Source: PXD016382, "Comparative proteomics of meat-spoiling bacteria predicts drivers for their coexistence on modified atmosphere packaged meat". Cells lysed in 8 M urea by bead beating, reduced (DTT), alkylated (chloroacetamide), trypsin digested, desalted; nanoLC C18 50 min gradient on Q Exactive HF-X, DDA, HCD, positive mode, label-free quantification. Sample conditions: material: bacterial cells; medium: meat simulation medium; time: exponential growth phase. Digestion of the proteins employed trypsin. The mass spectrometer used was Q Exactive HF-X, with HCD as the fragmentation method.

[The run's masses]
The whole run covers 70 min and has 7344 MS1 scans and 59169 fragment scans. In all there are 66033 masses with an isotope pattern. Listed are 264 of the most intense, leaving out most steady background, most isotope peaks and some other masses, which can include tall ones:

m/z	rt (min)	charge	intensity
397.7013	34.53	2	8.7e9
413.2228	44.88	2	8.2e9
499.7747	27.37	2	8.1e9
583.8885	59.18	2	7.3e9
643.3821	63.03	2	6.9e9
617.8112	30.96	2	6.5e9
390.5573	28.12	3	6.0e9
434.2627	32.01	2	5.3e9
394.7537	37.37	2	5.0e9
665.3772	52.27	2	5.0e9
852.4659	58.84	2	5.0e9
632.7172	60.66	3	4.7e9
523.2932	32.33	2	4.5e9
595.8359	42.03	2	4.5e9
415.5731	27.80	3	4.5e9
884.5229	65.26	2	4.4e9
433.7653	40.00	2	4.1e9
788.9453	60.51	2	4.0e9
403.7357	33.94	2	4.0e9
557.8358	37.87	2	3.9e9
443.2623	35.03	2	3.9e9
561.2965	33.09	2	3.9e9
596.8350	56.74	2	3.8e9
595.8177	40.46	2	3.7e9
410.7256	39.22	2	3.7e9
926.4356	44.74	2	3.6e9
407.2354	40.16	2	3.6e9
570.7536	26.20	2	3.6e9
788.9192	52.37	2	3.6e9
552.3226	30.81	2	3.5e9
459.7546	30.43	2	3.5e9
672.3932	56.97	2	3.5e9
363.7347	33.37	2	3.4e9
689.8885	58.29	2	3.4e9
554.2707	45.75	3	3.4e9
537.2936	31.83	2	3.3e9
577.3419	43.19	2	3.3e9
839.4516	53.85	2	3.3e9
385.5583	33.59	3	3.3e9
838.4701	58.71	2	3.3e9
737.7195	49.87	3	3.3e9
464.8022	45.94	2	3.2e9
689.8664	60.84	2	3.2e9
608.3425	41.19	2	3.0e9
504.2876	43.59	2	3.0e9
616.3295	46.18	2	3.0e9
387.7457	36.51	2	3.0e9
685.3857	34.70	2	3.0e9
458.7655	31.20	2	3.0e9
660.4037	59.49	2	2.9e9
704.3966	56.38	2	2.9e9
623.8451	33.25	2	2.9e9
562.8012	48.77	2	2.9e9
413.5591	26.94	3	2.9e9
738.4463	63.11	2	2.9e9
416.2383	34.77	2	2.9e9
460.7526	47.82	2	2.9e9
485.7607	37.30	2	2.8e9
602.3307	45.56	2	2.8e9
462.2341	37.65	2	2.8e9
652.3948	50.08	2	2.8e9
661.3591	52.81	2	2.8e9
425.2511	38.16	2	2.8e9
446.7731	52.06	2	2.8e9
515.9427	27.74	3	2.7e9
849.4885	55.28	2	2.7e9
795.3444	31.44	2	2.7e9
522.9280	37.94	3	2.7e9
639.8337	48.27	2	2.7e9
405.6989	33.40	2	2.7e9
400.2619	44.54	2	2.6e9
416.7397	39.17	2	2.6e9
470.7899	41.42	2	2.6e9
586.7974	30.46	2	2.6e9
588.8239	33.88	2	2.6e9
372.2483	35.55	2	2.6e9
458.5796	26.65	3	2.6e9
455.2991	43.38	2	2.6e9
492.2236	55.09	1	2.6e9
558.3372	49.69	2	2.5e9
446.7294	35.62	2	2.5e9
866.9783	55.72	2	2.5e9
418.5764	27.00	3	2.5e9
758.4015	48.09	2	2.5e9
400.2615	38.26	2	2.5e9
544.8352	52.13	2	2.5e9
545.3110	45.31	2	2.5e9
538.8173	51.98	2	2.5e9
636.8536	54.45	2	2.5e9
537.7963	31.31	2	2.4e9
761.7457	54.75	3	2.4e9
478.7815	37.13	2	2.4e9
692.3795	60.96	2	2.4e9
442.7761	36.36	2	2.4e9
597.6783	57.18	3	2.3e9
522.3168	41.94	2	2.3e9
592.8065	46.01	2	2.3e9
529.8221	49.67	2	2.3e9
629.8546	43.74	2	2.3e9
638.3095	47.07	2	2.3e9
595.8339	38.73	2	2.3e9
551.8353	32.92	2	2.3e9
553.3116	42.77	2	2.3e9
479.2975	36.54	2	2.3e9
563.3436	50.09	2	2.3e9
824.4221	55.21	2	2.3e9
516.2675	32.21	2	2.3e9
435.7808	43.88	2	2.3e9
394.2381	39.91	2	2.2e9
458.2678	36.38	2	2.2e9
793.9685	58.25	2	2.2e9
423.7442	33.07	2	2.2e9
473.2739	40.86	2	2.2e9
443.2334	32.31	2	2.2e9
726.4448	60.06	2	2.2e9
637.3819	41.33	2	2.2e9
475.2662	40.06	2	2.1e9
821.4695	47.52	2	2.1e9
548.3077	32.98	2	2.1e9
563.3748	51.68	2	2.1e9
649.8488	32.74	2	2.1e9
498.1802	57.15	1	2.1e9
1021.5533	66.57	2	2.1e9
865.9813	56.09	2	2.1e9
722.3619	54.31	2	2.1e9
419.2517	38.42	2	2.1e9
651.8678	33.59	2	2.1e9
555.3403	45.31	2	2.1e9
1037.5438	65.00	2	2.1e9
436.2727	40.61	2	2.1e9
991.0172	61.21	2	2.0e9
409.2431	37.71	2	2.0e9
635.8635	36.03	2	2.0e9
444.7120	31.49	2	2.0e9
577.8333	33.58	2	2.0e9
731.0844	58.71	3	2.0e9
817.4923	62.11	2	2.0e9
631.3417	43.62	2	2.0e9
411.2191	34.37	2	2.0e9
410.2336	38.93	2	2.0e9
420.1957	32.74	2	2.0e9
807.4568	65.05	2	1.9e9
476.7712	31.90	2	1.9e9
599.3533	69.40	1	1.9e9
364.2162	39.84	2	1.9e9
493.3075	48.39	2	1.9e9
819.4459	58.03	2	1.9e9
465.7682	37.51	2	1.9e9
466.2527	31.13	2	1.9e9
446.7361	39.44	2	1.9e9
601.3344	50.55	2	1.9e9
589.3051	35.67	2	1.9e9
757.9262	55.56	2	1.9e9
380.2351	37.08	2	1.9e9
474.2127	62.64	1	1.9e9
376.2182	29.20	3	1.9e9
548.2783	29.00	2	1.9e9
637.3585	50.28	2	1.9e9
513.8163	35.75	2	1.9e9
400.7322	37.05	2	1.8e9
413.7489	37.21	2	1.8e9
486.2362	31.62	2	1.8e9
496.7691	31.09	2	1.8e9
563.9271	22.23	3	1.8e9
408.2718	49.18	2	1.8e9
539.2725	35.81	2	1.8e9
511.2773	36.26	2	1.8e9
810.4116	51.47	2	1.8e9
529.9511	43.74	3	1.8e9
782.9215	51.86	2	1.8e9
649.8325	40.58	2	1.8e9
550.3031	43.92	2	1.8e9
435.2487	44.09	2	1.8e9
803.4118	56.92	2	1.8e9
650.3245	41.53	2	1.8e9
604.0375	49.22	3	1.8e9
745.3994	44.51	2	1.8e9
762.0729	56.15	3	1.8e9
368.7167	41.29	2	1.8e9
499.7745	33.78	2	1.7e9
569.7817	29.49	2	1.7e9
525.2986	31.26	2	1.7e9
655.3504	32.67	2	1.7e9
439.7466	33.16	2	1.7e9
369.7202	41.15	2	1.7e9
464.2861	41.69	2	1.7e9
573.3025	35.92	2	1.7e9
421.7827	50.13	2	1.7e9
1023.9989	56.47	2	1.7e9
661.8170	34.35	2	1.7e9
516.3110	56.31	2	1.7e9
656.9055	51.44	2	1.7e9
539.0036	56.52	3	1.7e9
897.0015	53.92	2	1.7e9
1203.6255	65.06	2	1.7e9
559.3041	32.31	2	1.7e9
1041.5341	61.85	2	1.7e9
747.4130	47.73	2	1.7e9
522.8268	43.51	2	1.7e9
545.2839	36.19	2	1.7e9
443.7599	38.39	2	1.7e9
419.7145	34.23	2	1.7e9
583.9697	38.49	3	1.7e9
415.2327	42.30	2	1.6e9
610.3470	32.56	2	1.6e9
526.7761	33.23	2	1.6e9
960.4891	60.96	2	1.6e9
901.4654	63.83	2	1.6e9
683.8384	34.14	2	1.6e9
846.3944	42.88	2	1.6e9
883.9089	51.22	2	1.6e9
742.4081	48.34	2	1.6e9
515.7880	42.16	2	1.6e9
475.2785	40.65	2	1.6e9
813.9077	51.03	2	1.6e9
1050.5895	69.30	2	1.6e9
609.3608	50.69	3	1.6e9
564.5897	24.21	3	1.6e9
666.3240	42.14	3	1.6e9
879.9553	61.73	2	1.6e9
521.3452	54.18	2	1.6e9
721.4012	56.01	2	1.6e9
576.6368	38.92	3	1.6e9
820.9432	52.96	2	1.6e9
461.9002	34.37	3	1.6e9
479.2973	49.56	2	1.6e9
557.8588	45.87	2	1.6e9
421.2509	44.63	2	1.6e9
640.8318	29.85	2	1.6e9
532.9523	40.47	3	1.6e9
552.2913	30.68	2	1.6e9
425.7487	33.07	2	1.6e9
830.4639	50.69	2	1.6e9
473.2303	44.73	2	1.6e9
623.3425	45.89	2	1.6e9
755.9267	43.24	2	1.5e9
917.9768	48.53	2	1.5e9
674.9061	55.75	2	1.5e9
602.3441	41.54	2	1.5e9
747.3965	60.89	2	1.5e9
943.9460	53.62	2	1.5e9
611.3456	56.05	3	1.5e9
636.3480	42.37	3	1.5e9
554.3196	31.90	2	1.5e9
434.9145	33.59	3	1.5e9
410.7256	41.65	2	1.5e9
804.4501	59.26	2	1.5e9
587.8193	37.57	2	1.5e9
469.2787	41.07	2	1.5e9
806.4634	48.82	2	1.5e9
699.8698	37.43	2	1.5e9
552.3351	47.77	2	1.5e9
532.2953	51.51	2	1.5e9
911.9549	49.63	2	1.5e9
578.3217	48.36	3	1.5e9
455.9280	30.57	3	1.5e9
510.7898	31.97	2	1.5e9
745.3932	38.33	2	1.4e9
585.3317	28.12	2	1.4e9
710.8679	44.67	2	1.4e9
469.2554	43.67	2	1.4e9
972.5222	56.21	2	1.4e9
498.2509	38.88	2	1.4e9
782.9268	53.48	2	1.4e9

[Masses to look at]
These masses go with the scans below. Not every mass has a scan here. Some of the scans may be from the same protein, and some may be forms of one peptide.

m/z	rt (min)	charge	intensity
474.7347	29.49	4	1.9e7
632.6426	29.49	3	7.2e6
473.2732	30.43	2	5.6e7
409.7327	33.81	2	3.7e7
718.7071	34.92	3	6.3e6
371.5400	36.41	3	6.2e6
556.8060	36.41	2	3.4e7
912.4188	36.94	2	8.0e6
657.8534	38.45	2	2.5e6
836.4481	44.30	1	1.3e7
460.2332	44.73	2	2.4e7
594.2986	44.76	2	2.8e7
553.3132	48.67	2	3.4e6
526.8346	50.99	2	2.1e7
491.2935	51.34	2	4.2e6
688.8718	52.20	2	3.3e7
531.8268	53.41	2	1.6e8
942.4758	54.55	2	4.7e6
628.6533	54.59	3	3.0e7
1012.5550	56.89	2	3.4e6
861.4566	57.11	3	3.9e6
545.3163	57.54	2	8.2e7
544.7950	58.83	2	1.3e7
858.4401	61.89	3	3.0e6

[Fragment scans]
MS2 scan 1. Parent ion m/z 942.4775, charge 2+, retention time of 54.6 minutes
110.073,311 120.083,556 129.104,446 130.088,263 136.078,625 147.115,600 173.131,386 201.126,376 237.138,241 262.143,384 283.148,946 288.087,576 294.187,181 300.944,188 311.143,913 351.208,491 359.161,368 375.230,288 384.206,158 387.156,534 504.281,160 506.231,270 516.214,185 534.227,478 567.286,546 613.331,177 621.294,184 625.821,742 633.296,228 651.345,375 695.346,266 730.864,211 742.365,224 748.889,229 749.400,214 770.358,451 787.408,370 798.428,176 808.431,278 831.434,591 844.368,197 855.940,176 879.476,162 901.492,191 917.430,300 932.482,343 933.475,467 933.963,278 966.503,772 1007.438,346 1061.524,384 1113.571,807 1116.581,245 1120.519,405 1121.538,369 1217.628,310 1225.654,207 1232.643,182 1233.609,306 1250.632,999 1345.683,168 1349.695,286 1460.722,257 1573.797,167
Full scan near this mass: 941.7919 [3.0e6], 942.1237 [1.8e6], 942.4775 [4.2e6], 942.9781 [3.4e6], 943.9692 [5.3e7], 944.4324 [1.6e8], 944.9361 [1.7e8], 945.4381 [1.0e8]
Candidates, best first:
* YFLDQTTNHIFELDK 0.99
From: ABC transporter ATP-binding protein (BTBSAS_140015, A0A1D2LAS6)
Peak annotations:
110.073: imm(H)
120.083: imm(F)
129.104: y1-H2O
130.088: y1-NH3
136.078: imm(Y)
147.115: y1
262.143: y2
283.148: a2
311.143: b2
375.230: y3
651.345: y5
730.864: y12++
787.408: y13++
901.492: y7
933.475: prec-H2O++
933.963: prec-NH3++
1116.581: y9
1120.519: b9
1217.628: y10
1233.609: b10
1345.683: y11
1460.722: y12
1573.797: y13

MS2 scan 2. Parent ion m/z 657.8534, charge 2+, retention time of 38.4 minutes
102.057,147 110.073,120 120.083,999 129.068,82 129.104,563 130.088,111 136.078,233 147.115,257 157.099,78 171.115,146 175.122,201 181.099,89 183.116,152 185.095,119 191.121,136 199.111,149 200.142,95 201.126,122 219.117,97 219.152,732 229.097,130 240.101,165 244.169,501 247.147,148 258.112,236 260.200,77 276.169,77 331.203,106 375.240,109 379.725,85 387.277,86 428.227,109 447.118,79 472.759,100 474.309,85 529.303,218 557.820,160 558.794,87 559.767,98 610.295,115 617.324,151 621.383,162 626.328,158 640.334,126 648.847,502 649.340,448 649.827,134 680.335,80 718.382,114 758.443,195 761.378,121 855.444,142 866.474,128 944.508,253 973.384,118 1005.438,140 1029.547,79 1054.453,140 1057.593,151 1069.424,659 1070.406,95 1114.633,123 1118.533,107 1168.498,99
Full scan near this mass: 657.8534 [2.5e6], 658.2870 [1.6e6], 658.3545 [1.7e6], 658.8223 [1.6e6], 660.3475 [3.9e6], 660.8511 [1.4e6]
Candidates, best first:
* EQLGEHFVVTR 0.99
From: Transcriptional regulator MraZ (mraZ, A0A1D2K4J8)
Peak annotations:
102.057: a1
110.073: imm(H)
120.083: imm(F)
175.122: y1
240.101: b2-H2O
258.112: b2
276.169: y2
375.240: y3
379.725: y6++
428.227: b4
472.759: y8++
474.309: y4
529.303: y9++
621.383: y5
648.847: prec-H2O++
649.340: prec-NH3++
758.443: y6
944.508: y8
1057.593: y9

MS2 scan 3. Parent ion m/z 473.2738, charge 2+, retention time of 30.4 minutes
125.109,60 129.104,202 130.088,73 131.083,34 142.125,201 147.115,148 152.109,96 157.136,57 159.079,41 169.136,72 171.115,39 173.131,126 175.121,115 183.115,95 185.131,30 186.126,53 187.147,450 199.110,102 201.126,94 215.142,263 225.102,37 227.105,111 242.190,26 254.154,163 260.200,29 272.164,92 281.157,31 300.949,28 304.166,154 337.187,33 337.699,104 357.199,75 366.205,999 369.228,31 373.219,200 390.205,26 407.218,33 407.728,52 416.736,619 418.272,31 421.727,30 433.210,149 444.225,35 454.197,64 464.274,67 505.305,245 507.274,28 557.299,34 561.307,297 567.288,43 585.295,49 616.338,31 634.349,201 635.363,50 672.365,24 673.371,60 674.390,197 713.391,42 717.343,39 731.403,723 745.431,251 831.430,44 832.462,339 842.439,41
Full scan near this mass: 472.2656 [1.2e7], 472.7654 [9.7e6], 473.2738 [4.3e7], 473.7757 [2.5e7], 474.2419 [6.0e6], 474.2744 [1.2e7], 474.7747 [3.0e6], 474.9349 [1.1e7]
Candidates, best first:
* LTPESGTLK 0.98
From: ABC transporter ATP-binding protein (BTBSAS_140015, A0A1D2LAS6)
Peak annotations:
129.104: y1-H2O
130.088: y1-NH3
131.083: GT-CO internal
147.115: y1
159.079: GT internal
171.115: TP-CO internal
187.147: a2
199.110: TP internal
201.126: y4-NH3++
215.142: b2
227.105: PE internal
242.190: y2-H2O
254.154: GTL-H2O internal
260.200: y2
272.164: GTL internal
357.199: y7-H2O++
366.205: y7++
407.728: y8-H2O++
418.272: y4
505.305: y5
557.299: a6
567.288: b6-H2O
585.295: b6
616.338: y6-H2O
634.349: y6
713.391: y7-H2O
731.403: y7

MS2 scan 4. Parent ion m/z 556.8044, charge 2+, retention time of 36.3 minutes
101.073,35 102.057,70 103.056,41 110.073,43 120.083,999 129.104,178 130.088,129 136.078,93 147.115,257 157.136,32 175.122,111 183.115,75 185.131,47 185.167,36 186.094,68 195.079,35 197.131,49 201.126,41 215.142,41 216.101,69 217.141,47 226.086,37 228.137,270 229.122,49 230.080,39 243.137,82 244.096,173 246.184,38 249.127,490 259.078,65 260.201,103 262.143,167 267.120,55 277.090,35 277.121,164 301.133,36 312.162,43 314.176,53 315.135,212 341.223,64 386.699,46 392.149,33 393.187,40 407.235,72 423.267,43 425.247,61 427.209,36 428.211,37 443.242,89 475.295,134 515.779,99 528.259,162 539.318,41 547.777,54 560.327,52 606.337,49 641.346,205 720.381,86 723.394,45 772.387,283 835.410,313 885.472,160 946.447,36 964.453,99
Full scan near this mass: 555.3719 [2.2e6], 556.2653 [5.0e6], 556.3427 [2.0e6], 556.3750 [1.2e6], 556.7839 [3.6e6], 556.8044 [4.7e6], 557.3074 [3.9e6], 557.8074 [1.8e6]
Candidates, best first:
* GAVLMITHDR 0.99
From: ABC transporter ATP-binding protein (BTBSAS_140015, A0A1D2LAS6)
Peak annotations:
101.073: a2
110.073: imm(H)
175.122: y1
228.137: b3
341.223: b4
386.699: y6++
427.209: y3
443.242: y7++
528.259: y4
641.346: y5
772.387: y6
885.472: y7
Likely also present: FEDNMSQIK/2 at m/z 556.27, with y1 147.115, y2 260.201, b2 277.121, b3 392.149, y4 475.295, y5 606.337, y6 720.381, y7 835.410, y8 964.453

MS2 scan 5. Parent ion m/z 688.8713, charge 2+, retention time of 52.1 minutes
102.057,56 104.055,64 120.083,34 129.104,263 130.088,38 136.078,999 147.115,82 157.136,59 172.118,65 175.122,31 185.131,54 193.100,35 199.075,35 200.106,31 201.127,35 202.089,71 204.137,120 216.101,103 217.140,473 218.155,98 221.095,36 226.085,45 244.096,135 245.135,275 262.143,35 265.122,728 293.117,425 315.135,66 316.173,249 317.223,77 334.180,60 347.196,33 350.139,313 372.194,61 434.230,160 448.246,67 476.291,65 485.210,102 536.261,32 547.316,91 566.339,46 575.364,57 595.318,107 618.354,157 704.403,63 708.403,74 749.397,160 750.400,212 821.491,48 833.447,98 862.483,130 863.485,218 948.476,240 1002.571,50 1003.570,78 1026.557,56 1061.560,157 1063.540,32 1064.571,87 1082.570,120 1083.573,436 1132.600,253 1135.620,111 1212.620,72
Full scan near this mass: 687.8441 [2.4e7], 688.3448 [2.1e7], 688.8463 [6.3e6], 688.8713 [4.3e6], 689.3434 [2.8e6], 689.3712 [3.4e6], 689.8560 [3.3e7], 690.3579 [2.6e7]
Candidates, best first:
* MLALDEEVSTLR 0.99
From: ABC transporter ATP-binding protein (BTBSAS_140015, A0A1D2LAS6)
Peak annotations:
102.057: imm(E)
104.055: imm(M)
175.122: y1
217.140: a2
245.135: b2
316.173: b3
476.291: y4
575.364: y5
704.403: y6
833.447: y7
948.476: y8
1061.560: y9
1132.600: y10
Likely also present: YEGYLMALSEAK/2 at m/z 687.84, with y1 147.115, y2 218.155, b2 293.117, y3 347.196, b3 350.139, y4 434.230, y5 547.316, y6 618.354, y7 749.397, y8 862.483, y10 1082.570

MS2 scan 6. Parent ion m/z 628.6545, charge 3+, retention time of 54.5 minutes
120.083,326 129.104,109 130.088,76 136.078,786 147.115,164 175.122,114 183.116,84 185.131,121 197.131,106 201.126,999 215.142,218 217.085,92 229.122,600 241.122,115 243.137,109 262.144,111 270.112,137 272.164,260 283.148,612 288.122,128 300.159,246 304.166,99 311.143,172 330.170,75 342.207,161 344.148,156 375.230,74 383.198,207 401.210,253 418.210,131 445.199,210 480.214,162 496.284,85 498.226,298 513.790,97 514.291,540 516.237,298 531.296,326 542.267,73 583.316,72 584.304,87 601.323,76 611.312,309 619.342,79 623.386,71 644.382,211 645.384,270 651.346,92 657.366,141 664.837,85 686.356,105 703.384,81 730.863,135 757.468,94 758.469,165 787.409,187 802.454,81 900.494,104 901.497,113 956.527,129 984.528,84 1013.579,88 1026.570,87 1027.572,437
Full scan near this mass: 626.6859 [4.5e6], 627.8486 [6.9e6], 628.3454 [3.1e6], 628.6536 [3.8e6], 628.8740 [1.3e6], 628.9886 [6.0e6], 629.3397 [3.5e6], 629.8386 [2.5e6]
Same neutral mass as scan 1, in a different charge state and at about the same time. The peaks in common include scan 1's b2, y1, y2, y3, y5, y7, y12++ and y13++.
Candidates, best first:
* YFLDQTTNHIFELDK 0.90
From: ABC transporter ATP-binding protein (BTBSAS_140015, A0A1D2LAS6)
Peak annotations:
120.083: imm(F)
129.104: y1-H2O
130.088: y1-NH3
136.078: imm(Y)
147.115: y1
262.144: y2
283.148: a2
311.143: b2
375.230: y3
651.346: y5
664.837: y11-NH3++
730.863: y12++
787.409: y13++
901.497: y7

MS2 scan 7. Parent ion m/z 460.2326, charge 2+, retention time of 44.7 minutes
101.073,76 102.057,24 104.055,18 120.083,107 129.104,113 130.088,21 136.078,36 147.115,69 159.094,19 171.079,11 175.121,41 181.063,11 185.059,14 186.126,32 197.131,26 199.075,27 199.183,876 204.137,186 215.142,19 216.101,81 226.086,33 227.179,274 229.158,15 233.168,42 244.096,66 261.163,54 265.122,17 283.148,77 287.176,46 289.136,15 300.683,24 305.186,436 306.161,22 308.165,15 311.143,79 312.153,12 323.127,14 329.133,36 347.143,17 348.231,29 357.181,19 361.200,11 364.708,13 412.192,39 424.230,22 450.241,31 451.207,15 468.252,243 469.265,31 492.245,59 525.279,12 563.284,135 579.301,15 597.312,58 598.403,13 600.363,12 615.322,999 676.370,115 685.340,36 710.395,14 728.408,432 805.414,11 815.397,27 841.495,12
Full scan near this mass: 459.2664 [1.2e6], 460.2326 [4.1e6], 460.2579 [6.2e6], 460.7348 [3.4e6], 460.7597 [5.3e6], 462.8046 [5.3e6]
Candidates, best first:
* NELAWMR 0.90
From: ABC transporter ATP-binding protein (BTBSAS_140015, A0A1D2LAS6)
Peak annotations:
102.057: imm(E)
104.055: imm(M)
159.094: imm(W)
175.121: y1
216.101: a2
226.086: b2-H2O
244.096: b2
289.136: y2-NH3
306.161: y2
357.181: b3
492.245: y3
563.284: y4
676.370: y5
805.414: y6

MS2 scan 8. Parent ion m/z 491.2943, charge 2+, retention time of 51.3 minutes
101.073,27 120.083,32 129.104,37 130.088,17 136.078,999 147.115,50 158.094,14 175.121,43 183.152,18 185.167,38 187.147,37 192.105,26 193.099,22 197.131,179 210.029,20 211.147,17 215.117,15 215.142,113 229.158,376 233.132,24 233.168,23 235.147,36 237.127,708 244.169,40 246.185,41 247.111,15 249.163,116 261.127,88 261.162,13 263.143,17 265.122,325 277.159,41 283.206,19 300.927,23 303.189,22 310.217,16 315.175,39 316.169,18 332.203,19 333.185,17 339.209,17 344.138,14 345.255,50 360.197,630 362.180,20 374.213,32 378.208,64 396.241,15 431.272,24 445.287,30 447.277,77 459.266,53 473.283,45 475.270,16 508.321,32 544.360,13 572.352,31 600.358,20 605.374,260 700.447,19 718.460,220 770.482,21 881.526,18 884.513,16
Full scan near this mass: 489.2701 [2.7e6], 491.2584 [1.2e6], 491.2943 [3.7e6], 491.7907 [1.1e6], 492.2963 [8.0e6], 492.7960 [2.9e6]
Candidates, best first: no reliable match

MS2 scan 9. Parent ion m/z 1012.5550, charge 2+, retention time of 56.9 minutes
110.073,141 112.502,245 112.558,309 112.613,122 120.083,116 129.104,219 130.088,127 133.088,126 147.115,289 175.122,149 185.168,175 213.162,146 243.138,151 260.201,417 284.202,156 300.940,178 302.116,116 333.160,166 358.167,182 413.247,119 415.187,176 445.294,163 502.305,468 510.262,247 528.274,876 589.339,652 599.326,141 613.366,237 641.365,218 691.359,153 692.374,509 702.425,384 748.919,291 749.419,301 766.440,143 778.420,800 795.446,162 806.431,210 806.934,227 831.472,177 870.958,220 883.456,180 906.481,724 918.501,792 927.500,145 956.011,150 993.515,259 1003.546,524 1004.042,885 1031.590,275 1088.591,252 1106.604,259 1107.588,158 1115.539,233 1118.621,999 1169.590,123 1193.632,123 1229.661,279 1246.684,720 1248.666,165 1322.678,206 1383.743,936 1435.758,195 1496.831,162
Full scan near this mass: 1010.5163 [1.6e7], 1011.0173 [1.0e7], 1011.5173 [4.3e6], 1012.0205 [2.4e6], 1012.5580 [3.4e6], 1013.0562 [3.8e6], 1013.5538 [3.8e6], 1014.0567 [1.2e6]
Candidates, best first:
* LGIEDIHQSISELSGGQLK 0.99
From: ABC transporter ATP-binding protein (BTBSAS_140015, A0A1D2LAS6)
Peak annotations:
110.073: imm(H)
129.104: y1-H2O
130.088: y1-NH3
147.115: y1
243.138: IE internal
260.201: y2
284.202: b3
358.167: IED internal
413.247: b4
415.187: GIED internal
502.305: y5
510.262: b5-H2O
528.274: b5
589.339: y6
613.366: a6
641.365: b6
692.374: y13++
702.425: y7
748.919: y14++
749.419: y14++ iso1
778.420: b7
806.431: y15++
806.934: y15++ iso1
831.472: y8
870.958: y16++
906.481: b8
918.501: y9
927.500: y17++
956.011: y18++
993.515: b9
1003.546: prec-H2O++
1004.042: prec-NH3++
1031.590: y10
1088.591: b10-H2O
1106.604: b10
1118.621: y11
1193.632: b11
1229.661: y12-NH3
1246.684: y12
1322.678: b12
1383.743: y13
1435.758: b13
1496.831: y14

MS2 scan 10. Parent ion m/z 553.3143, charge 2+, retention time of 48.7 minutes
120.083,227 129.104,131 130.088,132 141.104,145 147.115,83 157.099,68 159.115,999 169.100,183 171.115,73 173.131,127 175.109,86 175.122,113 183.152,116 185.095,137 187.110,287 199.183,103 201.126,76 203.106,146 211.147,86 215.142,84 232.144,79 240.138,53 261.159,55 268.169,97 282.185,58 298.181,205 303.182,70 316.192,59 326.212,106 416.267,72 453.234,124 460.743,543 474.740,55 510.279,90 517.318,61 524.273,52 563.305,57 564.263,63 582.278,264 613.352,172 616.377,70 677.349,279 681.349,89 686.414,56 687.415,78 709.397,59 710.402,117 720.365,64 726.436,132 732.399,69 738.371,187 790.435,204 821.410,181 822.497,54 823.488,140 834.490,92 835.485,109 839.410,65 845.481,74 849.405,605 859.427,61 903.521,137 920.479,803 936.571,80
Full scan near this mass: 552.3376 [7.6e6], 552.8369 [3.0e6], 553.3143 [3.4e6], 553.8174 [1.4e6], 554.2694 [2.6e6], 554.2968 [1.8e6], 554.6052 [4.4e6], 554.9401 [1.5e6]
Candidates, best first:
* TTLLNM(+15.99)LAGR 0.99
From: ABC transporter ATP-binding protein (BTBSAS_140015, A0A1D2LAS6)
Peak annotations:
175.109: a2
175.122: y1
185.095: b2-H2O
203.106: b2
232.144: y2
298.181: b3-H2O
303.182: y3
316.192: b3
416.267: y4
563.305: y5
613.352: y6-CH4SO
677.349: y6
726.436: y7-CH4SO
790.435: y7
903.521: y8

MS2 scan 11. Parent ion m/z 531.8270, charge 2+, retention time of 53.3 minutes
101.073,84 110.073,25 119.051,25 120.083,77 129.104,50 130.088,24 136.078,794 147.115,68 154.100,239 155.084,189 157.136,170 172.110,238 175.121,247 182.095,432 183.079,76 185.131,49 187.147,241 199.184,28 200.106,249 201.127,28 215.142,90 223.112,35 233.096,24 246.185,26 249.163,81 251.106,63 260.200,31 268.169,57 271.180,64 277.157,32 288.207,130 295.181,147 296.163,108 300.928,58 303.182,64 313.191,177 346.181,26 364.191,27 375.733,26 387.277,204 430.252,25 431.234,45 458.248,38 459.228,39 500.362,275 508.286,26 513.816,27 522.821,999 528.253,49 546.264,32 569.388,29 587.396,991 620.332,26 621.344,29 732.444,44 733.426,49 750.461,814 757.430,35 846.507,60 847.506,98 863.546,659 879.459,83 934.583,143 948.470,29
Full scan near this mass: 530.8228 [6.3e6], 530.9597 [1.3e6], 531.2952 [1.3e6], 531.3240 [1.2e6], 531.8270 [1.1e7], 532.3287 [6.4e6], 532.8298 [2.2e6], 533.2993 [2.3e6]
Candidates, best first:
* QALYSLVLR 0.99
From: DNA-binding protein (BTBSAS_70005, A0A1D2K0J5)
Peak annotations:
101.073: a1
136.078: imm(Y)
157.136: AL-CO internal
172.110: a2
175.121: y1
182.095: b2-H2O
183.079: b2-NH3
185.131: AL internal
200.106: b2
201.127: SL internal
223.112: YS-CO internal
233.096: YS-H2O internal
249.163: LY-CO internal
251.106: YS internal
271.180: y2-NH3
277.157: LY internal
288.207: y2
295.181: b3-H2O
296.163: b3-NH3
313.191: b3
346.181: LYS-H2O internal
364.191: LYS internal
375.733: y6++
387.277: y3
458.248: b4-H2O
459.228: b4-NH3
500.362: y4
522.821: prec-H2O++
546.264: b5-NH3
569.388: y5-H2O
587.396: y5
732.444: y6-H2O
750.461: y6
757.430: b7-H2O
863.546: y7
934.583: y8

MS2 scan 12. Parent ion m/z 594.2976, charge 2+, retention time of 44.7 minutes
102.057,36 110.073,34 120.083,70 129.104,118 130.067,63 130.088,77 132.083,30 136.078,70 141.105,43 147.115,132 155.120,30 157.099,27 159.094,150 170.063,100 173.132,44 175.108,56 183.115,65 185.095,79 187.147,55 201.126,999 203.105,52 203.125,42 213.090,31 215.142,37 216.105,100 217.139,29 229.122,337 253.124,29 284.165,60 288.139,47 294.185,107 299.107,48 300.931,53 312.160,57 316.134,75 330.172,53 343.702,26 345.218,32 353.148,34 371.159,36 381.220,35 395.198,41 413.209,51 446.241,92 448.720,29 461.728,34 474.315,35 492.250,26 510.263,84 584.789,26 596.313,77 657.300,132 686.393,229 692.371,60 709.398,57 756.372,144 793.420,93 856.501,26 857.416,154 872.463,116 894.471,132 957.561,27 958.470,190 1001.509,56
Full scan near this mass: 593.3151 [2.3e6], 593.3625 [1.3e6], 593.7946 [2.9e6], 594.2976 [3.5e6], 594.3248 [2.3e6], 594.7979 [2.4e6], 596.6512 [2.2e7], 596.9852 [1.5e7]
Candidates, best first:
* WEYLSQYAK 0.98
From: ABC transporter ATP-binding protein (BTBSAS_140015, A0A1D2LAS6)
Peak annotations:
102.057: imm(E)
129.104: y1-H2O
130.088: y1-NH3
136.078: imm(Y)
147.115: y1
159.094: imm(W)
201.126: y2-NH3
288.139: a2
316.134: b2
381.220: y3
492.250: y4-NH3
596.313: y5
692.371: y6-NH3
709.398: y6
872.463: y7
1001.509: y8
Likely also present: DLTTVM(+15.99)SEFK/2 at m/z 593.80, with b2 229.122, y2 294.185, b3 330.172, y4 510.263, y5 657.300, y6 756.372, y7 857.416, y8 958.470

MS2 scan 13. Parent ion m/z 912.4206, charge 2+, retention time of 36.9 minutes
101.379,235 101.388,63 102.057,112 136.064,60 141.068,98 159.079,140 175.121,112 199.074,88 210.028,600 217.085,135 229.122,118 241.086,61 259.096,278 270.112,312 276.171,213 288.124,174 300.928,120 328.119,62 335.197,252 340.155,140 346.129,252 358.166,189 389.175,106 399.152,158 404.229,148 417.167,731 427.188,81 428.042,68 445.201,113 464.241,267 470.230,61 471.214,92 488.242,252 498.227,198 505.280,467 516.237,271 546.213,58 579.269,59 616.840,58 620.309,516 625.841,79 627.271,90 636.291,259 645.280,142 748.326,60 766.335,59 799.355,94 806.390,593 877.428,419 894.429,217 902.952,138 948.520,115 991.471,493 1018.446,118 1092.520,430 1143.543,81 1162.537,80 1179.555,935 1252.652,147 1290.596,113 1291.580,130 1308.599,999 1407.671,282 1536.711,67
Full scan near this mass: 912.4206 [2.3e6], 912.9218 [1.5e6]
Candidates, best first:
* ASEEVESTNAWDTQTR 0.99
From: ABC transporter ATP-binding protein (BTBSAS_140015, A0A1D2LAS6)
Peak annotations:
102.057: imm(E)
141.068: b2-H2O
159.079: b2
175.121: y1
199.074: SE-H2O internal
217.085: SE internal
229.122: EV internal
241.086: EE-H2O internal
259.096: EE internal
270.112: b3-H2O
276.171: y2
288.124: b3
328.119: SEE-H2O internal
340.155: EEV-H2O internal
346.129: SEE internal
358.166: EEV internal
399.152: b4-H2O
404.229: y3
417.167: b4
445.201: SEEV internal
488.242: a5
498.227: b5-H2O
505.280: y4
516.237: b5
620.309: y5
627.271: b6-H2O
645.280: b6
806.390: y6
877.428: y7
991.471: y8
1018.446: b10
1092.520: y9
1162.537: y10-NH3
1179.555: y10
1290.596: y11-H2O
1291.580: y11-NH3
1308.599: y11
1407.671: y12
1536.711: y13

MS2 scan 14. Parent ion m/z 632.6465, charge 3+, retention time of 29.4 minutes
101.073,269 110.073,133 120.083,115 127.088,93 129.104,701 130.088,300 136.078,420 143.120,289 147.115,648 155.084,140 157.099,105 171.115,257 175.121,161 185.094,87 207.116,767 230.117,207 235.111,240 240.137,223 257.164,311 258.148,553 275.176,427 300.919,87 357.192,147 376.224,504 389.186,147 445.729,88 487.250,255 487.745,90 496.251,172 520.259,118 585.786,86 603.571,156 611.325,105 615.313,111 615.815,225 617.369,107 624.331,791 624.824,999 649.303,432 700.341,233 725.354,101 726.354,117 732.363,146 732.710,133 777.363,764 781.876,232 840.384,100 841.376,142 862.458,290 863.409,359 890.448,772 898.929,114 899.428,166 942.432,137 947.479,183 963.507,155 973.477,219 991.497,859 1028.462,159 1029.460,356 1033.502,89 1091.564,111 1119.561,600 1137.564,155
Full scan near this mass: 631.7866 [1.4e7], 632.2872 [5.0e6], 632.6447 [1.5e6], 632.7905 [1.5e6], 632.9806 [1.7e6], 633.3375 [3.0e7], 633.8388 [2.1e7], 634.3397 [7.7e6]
Candidates, best first:
* VAYYTQHNEGLDDSKR 0.90
From: ABC transporter ATP-binding protein (BTBSAS_140015, A0A1D2LAS6)
Peak annotations:
101.073: imm(Q)
110.073: imm(H)
136.078: imm(Y)
143.120: a2
171.115: b2
175.121: y1
585.786: y10++
700.341: y12++
726.354: b6
781.876: y13++
863.409: b7
898.929: y15++
899.428: y15++ iso1
1033.502: y9
Likely also present: RAEYEQLTQK/2 at m/z 633.34, with y1 147.115, y2 275.176, b3 357.192, y3 376.224, b4 520.259, y5 617.369, b5 649.303, b6 777.363, b7 890.448, b8 991.497, b9 1119.561

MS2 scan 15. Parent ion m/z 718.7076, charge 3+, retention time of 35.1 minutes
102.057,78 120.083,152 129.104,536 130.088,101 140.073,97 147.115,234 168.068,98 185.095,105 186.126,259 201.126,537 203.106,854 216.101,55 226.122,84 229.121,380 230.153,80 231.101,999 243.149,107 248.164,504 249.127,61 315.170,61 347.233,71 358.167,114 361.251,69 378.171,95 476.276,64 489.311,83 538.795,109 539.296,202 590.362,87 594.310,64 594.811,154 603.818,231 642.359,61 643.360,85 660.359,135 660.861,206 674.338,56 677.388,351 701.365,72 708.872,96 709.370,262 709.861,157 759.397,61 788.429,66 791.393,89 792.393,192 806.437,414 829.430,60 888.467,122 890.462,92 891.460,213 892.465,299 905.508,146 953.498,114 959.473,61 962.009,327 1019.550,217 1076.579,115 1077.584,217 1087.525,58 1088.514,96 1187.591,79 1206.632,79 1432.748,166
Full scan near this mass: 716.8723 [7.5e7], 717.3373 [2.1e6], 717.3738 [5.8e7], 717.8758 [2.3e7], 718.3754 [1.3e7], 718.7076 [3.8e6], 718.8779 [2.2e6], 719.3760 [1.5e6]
Candidates, best first: unknown

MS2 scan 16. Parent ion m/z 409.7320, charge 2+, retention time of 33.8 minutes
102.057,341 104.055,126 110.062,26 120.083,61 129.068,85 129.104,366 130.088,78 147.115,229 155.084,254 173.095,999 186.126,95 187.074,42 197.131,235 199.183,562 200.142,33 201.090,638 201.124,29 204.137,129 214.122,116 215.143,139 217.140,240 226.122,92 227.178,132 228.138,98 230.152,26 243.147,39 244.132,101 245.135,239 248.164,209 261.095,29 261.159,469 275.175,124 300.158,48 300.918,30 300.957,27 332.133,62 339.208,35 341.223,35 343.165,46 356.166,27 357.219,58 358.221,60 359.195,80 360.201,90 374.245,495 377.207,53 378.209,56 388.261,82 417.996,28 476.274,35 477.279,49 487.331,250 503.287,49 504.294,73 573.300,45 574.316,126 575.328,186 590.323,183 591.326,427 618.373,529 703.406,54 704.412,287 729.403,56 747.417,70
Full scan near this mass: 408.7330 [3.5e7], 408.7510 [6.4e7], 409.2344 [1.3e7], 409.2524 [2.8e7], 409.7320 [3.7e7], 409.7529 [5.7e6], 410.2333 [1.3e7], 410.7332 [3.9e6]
Candidates, best first:
* AEMILNK 0.99
From: ABC transporter ATP-binding protein (BTBSAS_140015, A0A1D2LAS6)
Peak annotations:
102.057: imm(E)
104.055: imm(M)
129.104: y1-H2O
130.088: y1-NH3
147.115: y1
173.095: a2
199.183: IL-CO internal
200.142: LN-CO internal
201.090: b2
217.140: MI-CO internal
227.178: IL internal
228.138: LN internal
243.147: y2-H2O
244.132: y2-NH3
245.135: MI internal
261.095: EM internal
261.159: y2
332.133: b3
341.223: ILN internal
357.219: y3-NH3
358.221: MIL internal
374.245: y3
487.331: y4
618.373: y5
729.403: y6-H2O
747.417: y6

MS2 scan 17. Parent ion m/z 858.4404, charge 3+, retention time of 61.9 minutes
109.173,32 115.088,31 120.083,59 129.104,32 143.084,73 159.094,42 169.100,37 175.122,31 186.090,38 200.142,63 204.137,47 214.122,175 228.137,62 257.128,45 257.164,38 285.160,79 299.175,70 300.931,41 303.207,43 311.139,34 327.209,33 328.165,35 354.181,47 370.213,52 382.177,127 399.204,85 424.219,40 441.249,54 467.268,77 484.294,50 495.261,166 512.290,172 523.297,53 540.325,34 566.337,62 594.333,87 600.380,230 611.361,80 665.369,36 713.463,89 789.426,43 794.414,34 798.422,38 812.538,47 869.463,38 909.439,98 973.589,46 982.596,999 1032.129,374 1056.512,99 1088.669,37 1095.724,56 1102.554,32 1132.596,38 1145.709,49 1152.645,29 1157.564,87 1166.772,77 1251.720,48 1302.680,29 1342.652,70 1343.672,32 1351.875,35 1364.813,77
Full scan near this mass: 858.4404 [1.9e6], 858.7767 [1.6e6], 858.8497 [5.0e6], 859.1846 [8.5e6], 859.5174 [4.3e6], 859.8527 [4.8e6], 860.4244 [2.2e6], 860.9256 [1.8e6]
Candidates, best first:
* LGKDVFELTEVGQTFDETELFR 0.90
From: ABC transporter ATP-binding protein (BTBSAS_140015, A0A1D2LAS6)
Peak annotations:
120.083: imm(F)
175.122: y1
665.369: y5
789.426: b7
794.414: y6
909.439: y7
1056.512: y8
1132.596: b10
1157.564: y9
1342.652: y11

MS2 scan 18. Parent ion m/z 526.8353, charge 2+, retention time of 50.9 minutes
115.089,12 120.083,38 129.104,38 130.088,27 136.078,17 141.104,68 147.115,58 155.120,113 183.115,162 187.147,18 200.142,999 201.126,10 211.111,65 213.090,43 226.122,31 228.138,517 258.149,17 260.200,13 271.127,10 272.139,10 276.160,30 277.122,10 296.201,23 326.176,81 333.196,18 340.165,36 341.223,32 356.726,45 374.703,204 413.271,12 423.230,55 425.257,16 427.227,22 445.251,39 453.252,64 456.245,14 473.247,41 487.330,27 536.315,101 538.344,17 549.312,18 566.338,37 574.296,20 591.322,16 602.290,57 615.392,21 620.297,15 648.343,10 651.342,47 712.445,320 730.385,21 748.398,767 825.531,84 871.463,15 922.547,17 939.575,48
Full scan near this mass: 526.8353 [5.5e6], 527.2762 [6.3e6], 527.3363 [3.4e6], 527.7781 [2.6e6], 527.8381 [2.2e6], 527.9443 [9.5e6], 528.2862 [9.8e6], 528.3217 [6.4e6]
Candidates, best first:
* INLPQNLLK 0.99
From: Transcriptional regulator MraZ (mraZ, A0A1D2K4J8)
Peak annotations:
129.104: y1-H2O
130.088: y1-NH3
147.115: y1
200.142: a2
211.111: b2-NH3
226.122: PQ internal
228.138: b2
260.200: y2
340.165: PQN internal
341.223: b3
356.726: y6++
413.271: y7++
453.252: NLPQ internal
487.330: y4
538.344: a5
549.312: b5-NH3
566.338: b5
615.392: y5
712.445: y6
825.531: y7
922.547: y8-NH3
939.575: y8

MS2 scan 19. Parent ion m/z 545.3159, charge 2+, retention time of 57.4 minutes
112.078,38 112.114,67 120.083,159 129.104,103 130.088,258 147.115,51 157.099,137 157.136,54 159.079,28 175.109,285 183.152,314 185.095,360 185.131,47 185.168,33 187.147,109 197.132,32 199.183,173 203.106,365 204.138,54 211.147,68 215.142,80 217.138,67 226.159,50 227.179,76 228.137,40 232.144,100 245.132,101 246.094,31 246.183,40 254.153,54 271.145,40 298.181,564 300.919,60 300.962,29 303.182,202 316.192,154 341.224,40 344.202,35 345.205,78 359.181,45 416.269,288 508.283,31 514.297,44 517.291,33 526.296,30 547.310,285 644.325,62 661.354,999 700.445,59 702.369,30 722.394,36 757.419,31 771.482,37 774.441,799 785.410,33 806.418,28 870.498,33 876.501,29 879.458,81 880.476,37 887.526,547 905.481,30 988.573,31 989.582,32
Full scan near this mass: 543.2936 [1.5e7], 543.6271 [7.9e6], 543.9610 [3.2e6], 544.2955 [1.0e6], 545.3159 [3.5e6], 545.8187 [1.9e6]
Relative to scan 10, this peptide measures about 16.00 Da lighter. Shared peaks include that scan's b2, b3, y2, y3 and y4. Shifted by that mass: that scan's y5 to 547.310, y6 to 661.354, y7 to 774.441, y8 to 887.526.
Candidates, best first:
* TTLLNMLAGR 0.99
From: ABC transporter ATP-binding protein (BTBSAS_140015, A0A1D2LAS6)
Peak annotations:
157.136: LA-CO internal
175.109: a2
185.095: b2-H2O
185.131: LA internal
187.147: TL-CO internal
197.132: TL-H2O internal
199.183: LL-CO internal
203.106: b2
215.142: TL internal
227.179: LL internal
228.137: LN internal
232.144: y2
246.094: NM internal
298.181: b3-H2O
303.182: y3
316.192: b3
341.224: LLN internal
359.181: LNM internal
416.269: y4
526.296: b5-NH3
547.310: y5
644.325: y6-NH3
661.354: y6
757.419: y7-NH3
774.441: y7
870.498: y8-NH3
887.526: y8
988.573: y9
989.582: y9 iso1

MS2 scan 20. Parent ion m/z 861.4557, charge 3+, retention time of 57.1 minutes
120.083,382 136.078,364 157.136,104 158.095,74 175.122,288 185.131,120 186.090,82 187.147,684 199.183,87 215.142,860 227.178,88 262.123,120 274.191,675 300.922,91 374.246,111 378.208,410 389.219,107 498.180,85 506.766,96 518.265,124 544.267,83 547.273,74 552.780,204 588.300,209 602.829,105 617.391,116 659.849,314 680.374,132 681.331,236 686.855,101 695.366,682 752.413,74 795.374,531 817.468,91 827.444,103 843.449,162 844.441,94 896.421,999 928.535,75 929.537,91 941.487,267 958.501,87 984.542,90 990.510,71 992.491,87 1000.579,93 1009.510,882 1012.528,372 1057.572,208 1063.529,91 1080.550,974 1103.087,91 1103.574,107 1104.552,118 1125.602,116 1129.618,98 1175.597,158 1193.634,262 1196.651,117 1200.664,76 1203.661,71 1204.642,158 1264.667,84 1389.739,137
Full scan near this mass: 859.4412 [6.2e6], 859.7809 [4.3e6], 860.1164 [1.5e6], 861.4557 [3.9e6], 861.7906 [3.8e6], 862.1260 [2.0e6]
Candidates, best first:
* TIYPPKEEVFNALALTNYEDVR 0.99
From: Uracil-DNA glycosylase (ung, A0A1D2LID3)
Peak annotations:
120.083: imm(F)
136.078: imm(Y)
157.136: AL-CO internal
158.095: y1-NH3
175.122: y1
185.131: AL internal
186.090: NA internal
187.147: a2
215.142: b2
262.123: FN internal
274.191: y2
378.208: b3
389.219: y3
518.265: y4
602.829: b10++
659.849: b11++
680.374: PPKEEV internal
681.331: y5
686.855: b12-NH3++
695.366: b12++
795.374: y6
896.421: y7
958.501: b8
992.491: y8-NH3
1009.510: y8
1057.572: b9
1063.529: y9-NH3
1080.550: y9
1103.087: y19++
1175.597: y20-H2O++
1193.634: y10
1204.642: b10
1264.667: y11

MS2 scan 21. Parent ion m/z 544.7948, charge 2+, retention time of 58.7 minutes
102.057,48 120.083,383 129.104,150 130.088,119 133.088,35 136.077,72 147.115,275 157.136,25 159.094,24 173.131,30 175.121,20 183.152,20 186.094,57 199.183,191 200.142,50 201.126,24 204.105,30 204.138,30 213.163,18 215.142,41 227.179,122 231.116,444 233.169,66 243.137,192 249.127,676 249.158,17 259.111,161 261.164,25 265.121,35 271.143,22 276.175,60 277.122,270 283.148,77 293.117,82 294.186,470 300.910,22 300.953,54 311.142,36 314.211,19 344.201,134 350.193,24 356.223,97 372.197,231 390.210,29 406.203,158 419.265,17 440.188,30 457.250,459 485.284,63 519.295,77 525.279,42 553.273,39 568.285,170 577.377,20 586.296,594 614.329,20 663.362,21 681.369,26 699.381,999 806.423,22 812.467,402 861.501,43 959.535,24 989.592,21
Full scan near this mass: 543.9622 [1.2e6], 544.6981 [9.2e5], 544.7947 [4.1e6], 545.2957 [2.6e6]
Candidates, best first:
* EFILEYFK 0.99
From: Transcriptional regulator ZurR (zur, A0A1D2K7K0)
Peak annotations:
102.057: a1
120.083: imm(F)
129.104: y1-H2O
130.088: y1-NH3
136.077: imm(Y)
147.115: y1
199.183: IL-CO internal
215.142: LE-CO internal
227.179: IL internal
233.169: FI-CO internal
243.137: LE internal
249.127: a2
259.111: b2-H2O
261.164: FI internal
265.121: EY-CO internal
276.175: y2-H2O
277.122: b2
283.148: YF-CO internal
293.117: EY internal
294.186: y2
311.142: YF internal
350.193: y5++
356.223: ILE internal
372.197: b3-H2O
390.210: b3
406.203: LEY internal
440.188: EYF internal
457.250: y3
485.284: b4-H2O
553.273: LEYF internal
568.285: y4-H2O
586.296: y4
614.329: b5-H2O
681.369: y5-H2O
699.381: y5
812.467: y6
959.535: y7

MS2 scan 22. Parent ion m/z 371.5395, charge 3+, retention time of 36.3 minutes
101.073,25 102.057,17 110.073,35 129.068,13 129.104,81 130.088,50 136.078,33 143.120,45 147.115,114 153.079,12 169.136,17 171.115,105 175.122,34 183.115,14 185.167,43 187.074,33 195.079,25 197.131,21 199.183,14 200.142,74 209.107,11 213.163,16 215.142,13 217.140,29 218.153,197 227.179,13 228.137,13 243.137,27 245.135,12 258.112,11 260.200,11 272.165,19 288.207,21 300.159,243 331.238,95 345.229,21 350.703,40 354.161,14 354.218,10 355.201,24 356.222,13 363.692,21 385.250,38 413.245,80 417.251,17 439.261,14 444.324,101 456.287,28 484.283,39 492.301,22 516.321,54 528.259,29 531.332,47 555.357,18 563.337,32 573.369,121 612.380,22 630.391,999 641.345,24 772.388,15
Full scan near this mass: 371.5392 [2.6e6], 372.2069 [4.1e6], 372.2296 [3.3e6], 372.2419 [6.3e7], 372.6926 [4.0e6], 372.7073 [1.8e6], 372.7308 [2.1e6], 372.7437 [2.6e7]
The same neutral mass as scan 4, in a different charge state and at about the same time. Shared peaks include that scan's b3, y1, y4, y5 and y6.
Candidates, best first:
* GAVLMITHDR 0.90
From: ABC transporter ATP-binding protein (BTBSAS_140015, A0A1D2LAS6)
Peak annotations:
101.073: a2
110.073: imm(H)
129.068: b2
175.122: y1
200.142: a3
228.137: b3
528.259: y4
641.345: y5
772.388: y6

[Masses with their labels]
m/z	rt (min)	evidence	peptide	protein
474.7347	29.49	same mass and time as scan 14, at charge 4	VAYYTQHNEGLDDSKR	ABC transporter ATP-binding protein (A0A1D2LAS6)
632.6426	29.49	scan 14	VAYYTQHNEGLDDSKR	ABC transporter ATP-binding protein (A0A1D2LAS6)
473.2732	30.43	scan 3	LTPESGTLK	ABC transporter ATP-binding protein (A0A1D2LAS6)
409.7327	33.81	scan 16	AEMILNK	ABC transporter ATP-binding protein (A0A1D2LAS6)
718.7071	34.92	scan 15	no label	-
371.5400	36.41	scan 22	GAVLMITHDR	ABC transporter ATP-binding protein (A0A1D2LAS6)
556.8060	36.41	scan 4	GAVLMITHDR	ABC transporter ATP-binding protein (A0A1D2LAS6)
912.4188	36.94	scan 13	ASEEVESTNAWDTQTR	ABC transporter ATP-binding protein (A0A1D2LAS6)
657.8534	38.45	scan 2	EQLGEHFVVTR	mraZ
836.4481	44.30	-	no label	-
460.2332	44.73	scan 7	NELAWMR	ABC transporter ATP-binding protein (A0A1D2LAS6)
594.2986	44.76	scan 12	WEYLSQYAK	ABC transporter ATP-binding protein (A0A1D2LAS6)
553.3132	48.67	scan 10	TTLLNM(+15.99)LAGR	ABC transporter ATP-binding protein (A0A1D2LAS6)
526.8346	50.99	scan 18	INLPQNLLK	mraZ
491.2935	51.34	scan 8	no label	-
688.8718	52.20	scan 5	MLALDEEVSTLR	ABC transporter ATP-binding protein (A0A1D2LAS6)
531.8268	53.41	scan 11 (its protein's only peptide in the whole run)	QALYSLVLR	DNA-binding protein (A0A1D2K0J5) (rests on one peptide)
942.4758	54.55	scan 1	YFLDQTTNHIFELDK	ABC transporter ATP-binding protein (A0A1D2LAS6)
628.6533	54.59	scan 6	YFLDQTTNHIFELDK	ABC transporter ATP-binding protein (A0A1D2LAS6)
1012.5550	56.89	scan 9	LGIEDIHQSISELSGGQLK	ABC transporter ATP-binding protein (A0A1D2LAS6)
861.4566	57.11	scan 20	TIYPPKEEVFNALALTNYEDVR	ung
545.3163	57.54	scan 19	TTLLNMLAGR	ABC transporter ATP-binding protein (A0A1D2LAS6)
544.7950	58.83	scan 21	EFILEYFK	zur
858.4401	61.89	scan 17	LGKDVFELTEVGQTFDETELFR	ABC transporter ATP-binding protein (A0A1D2LAS6)

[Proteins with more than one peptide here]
- Scans 1, 3, 4, 5, 6, 7, 9, 10, 12, 13, 14, 16, 17, 19 and 22: 12 peptides of ABC transporter ATP-binding protein (BTBSAS_140015, A0A1D2LAS6). These scans cover residues 124-165, 206-230, 267-273, 315-336, 359-377, 384-399, 578-589 and 623-631 of its 632 residues.
- Scans 2 and 18: 2 peptides of Transcriptional regulator MraZ (mraZ, A0A1D2K4J8). These scans cover residues 24-34 and 87-95 of its 143 residues.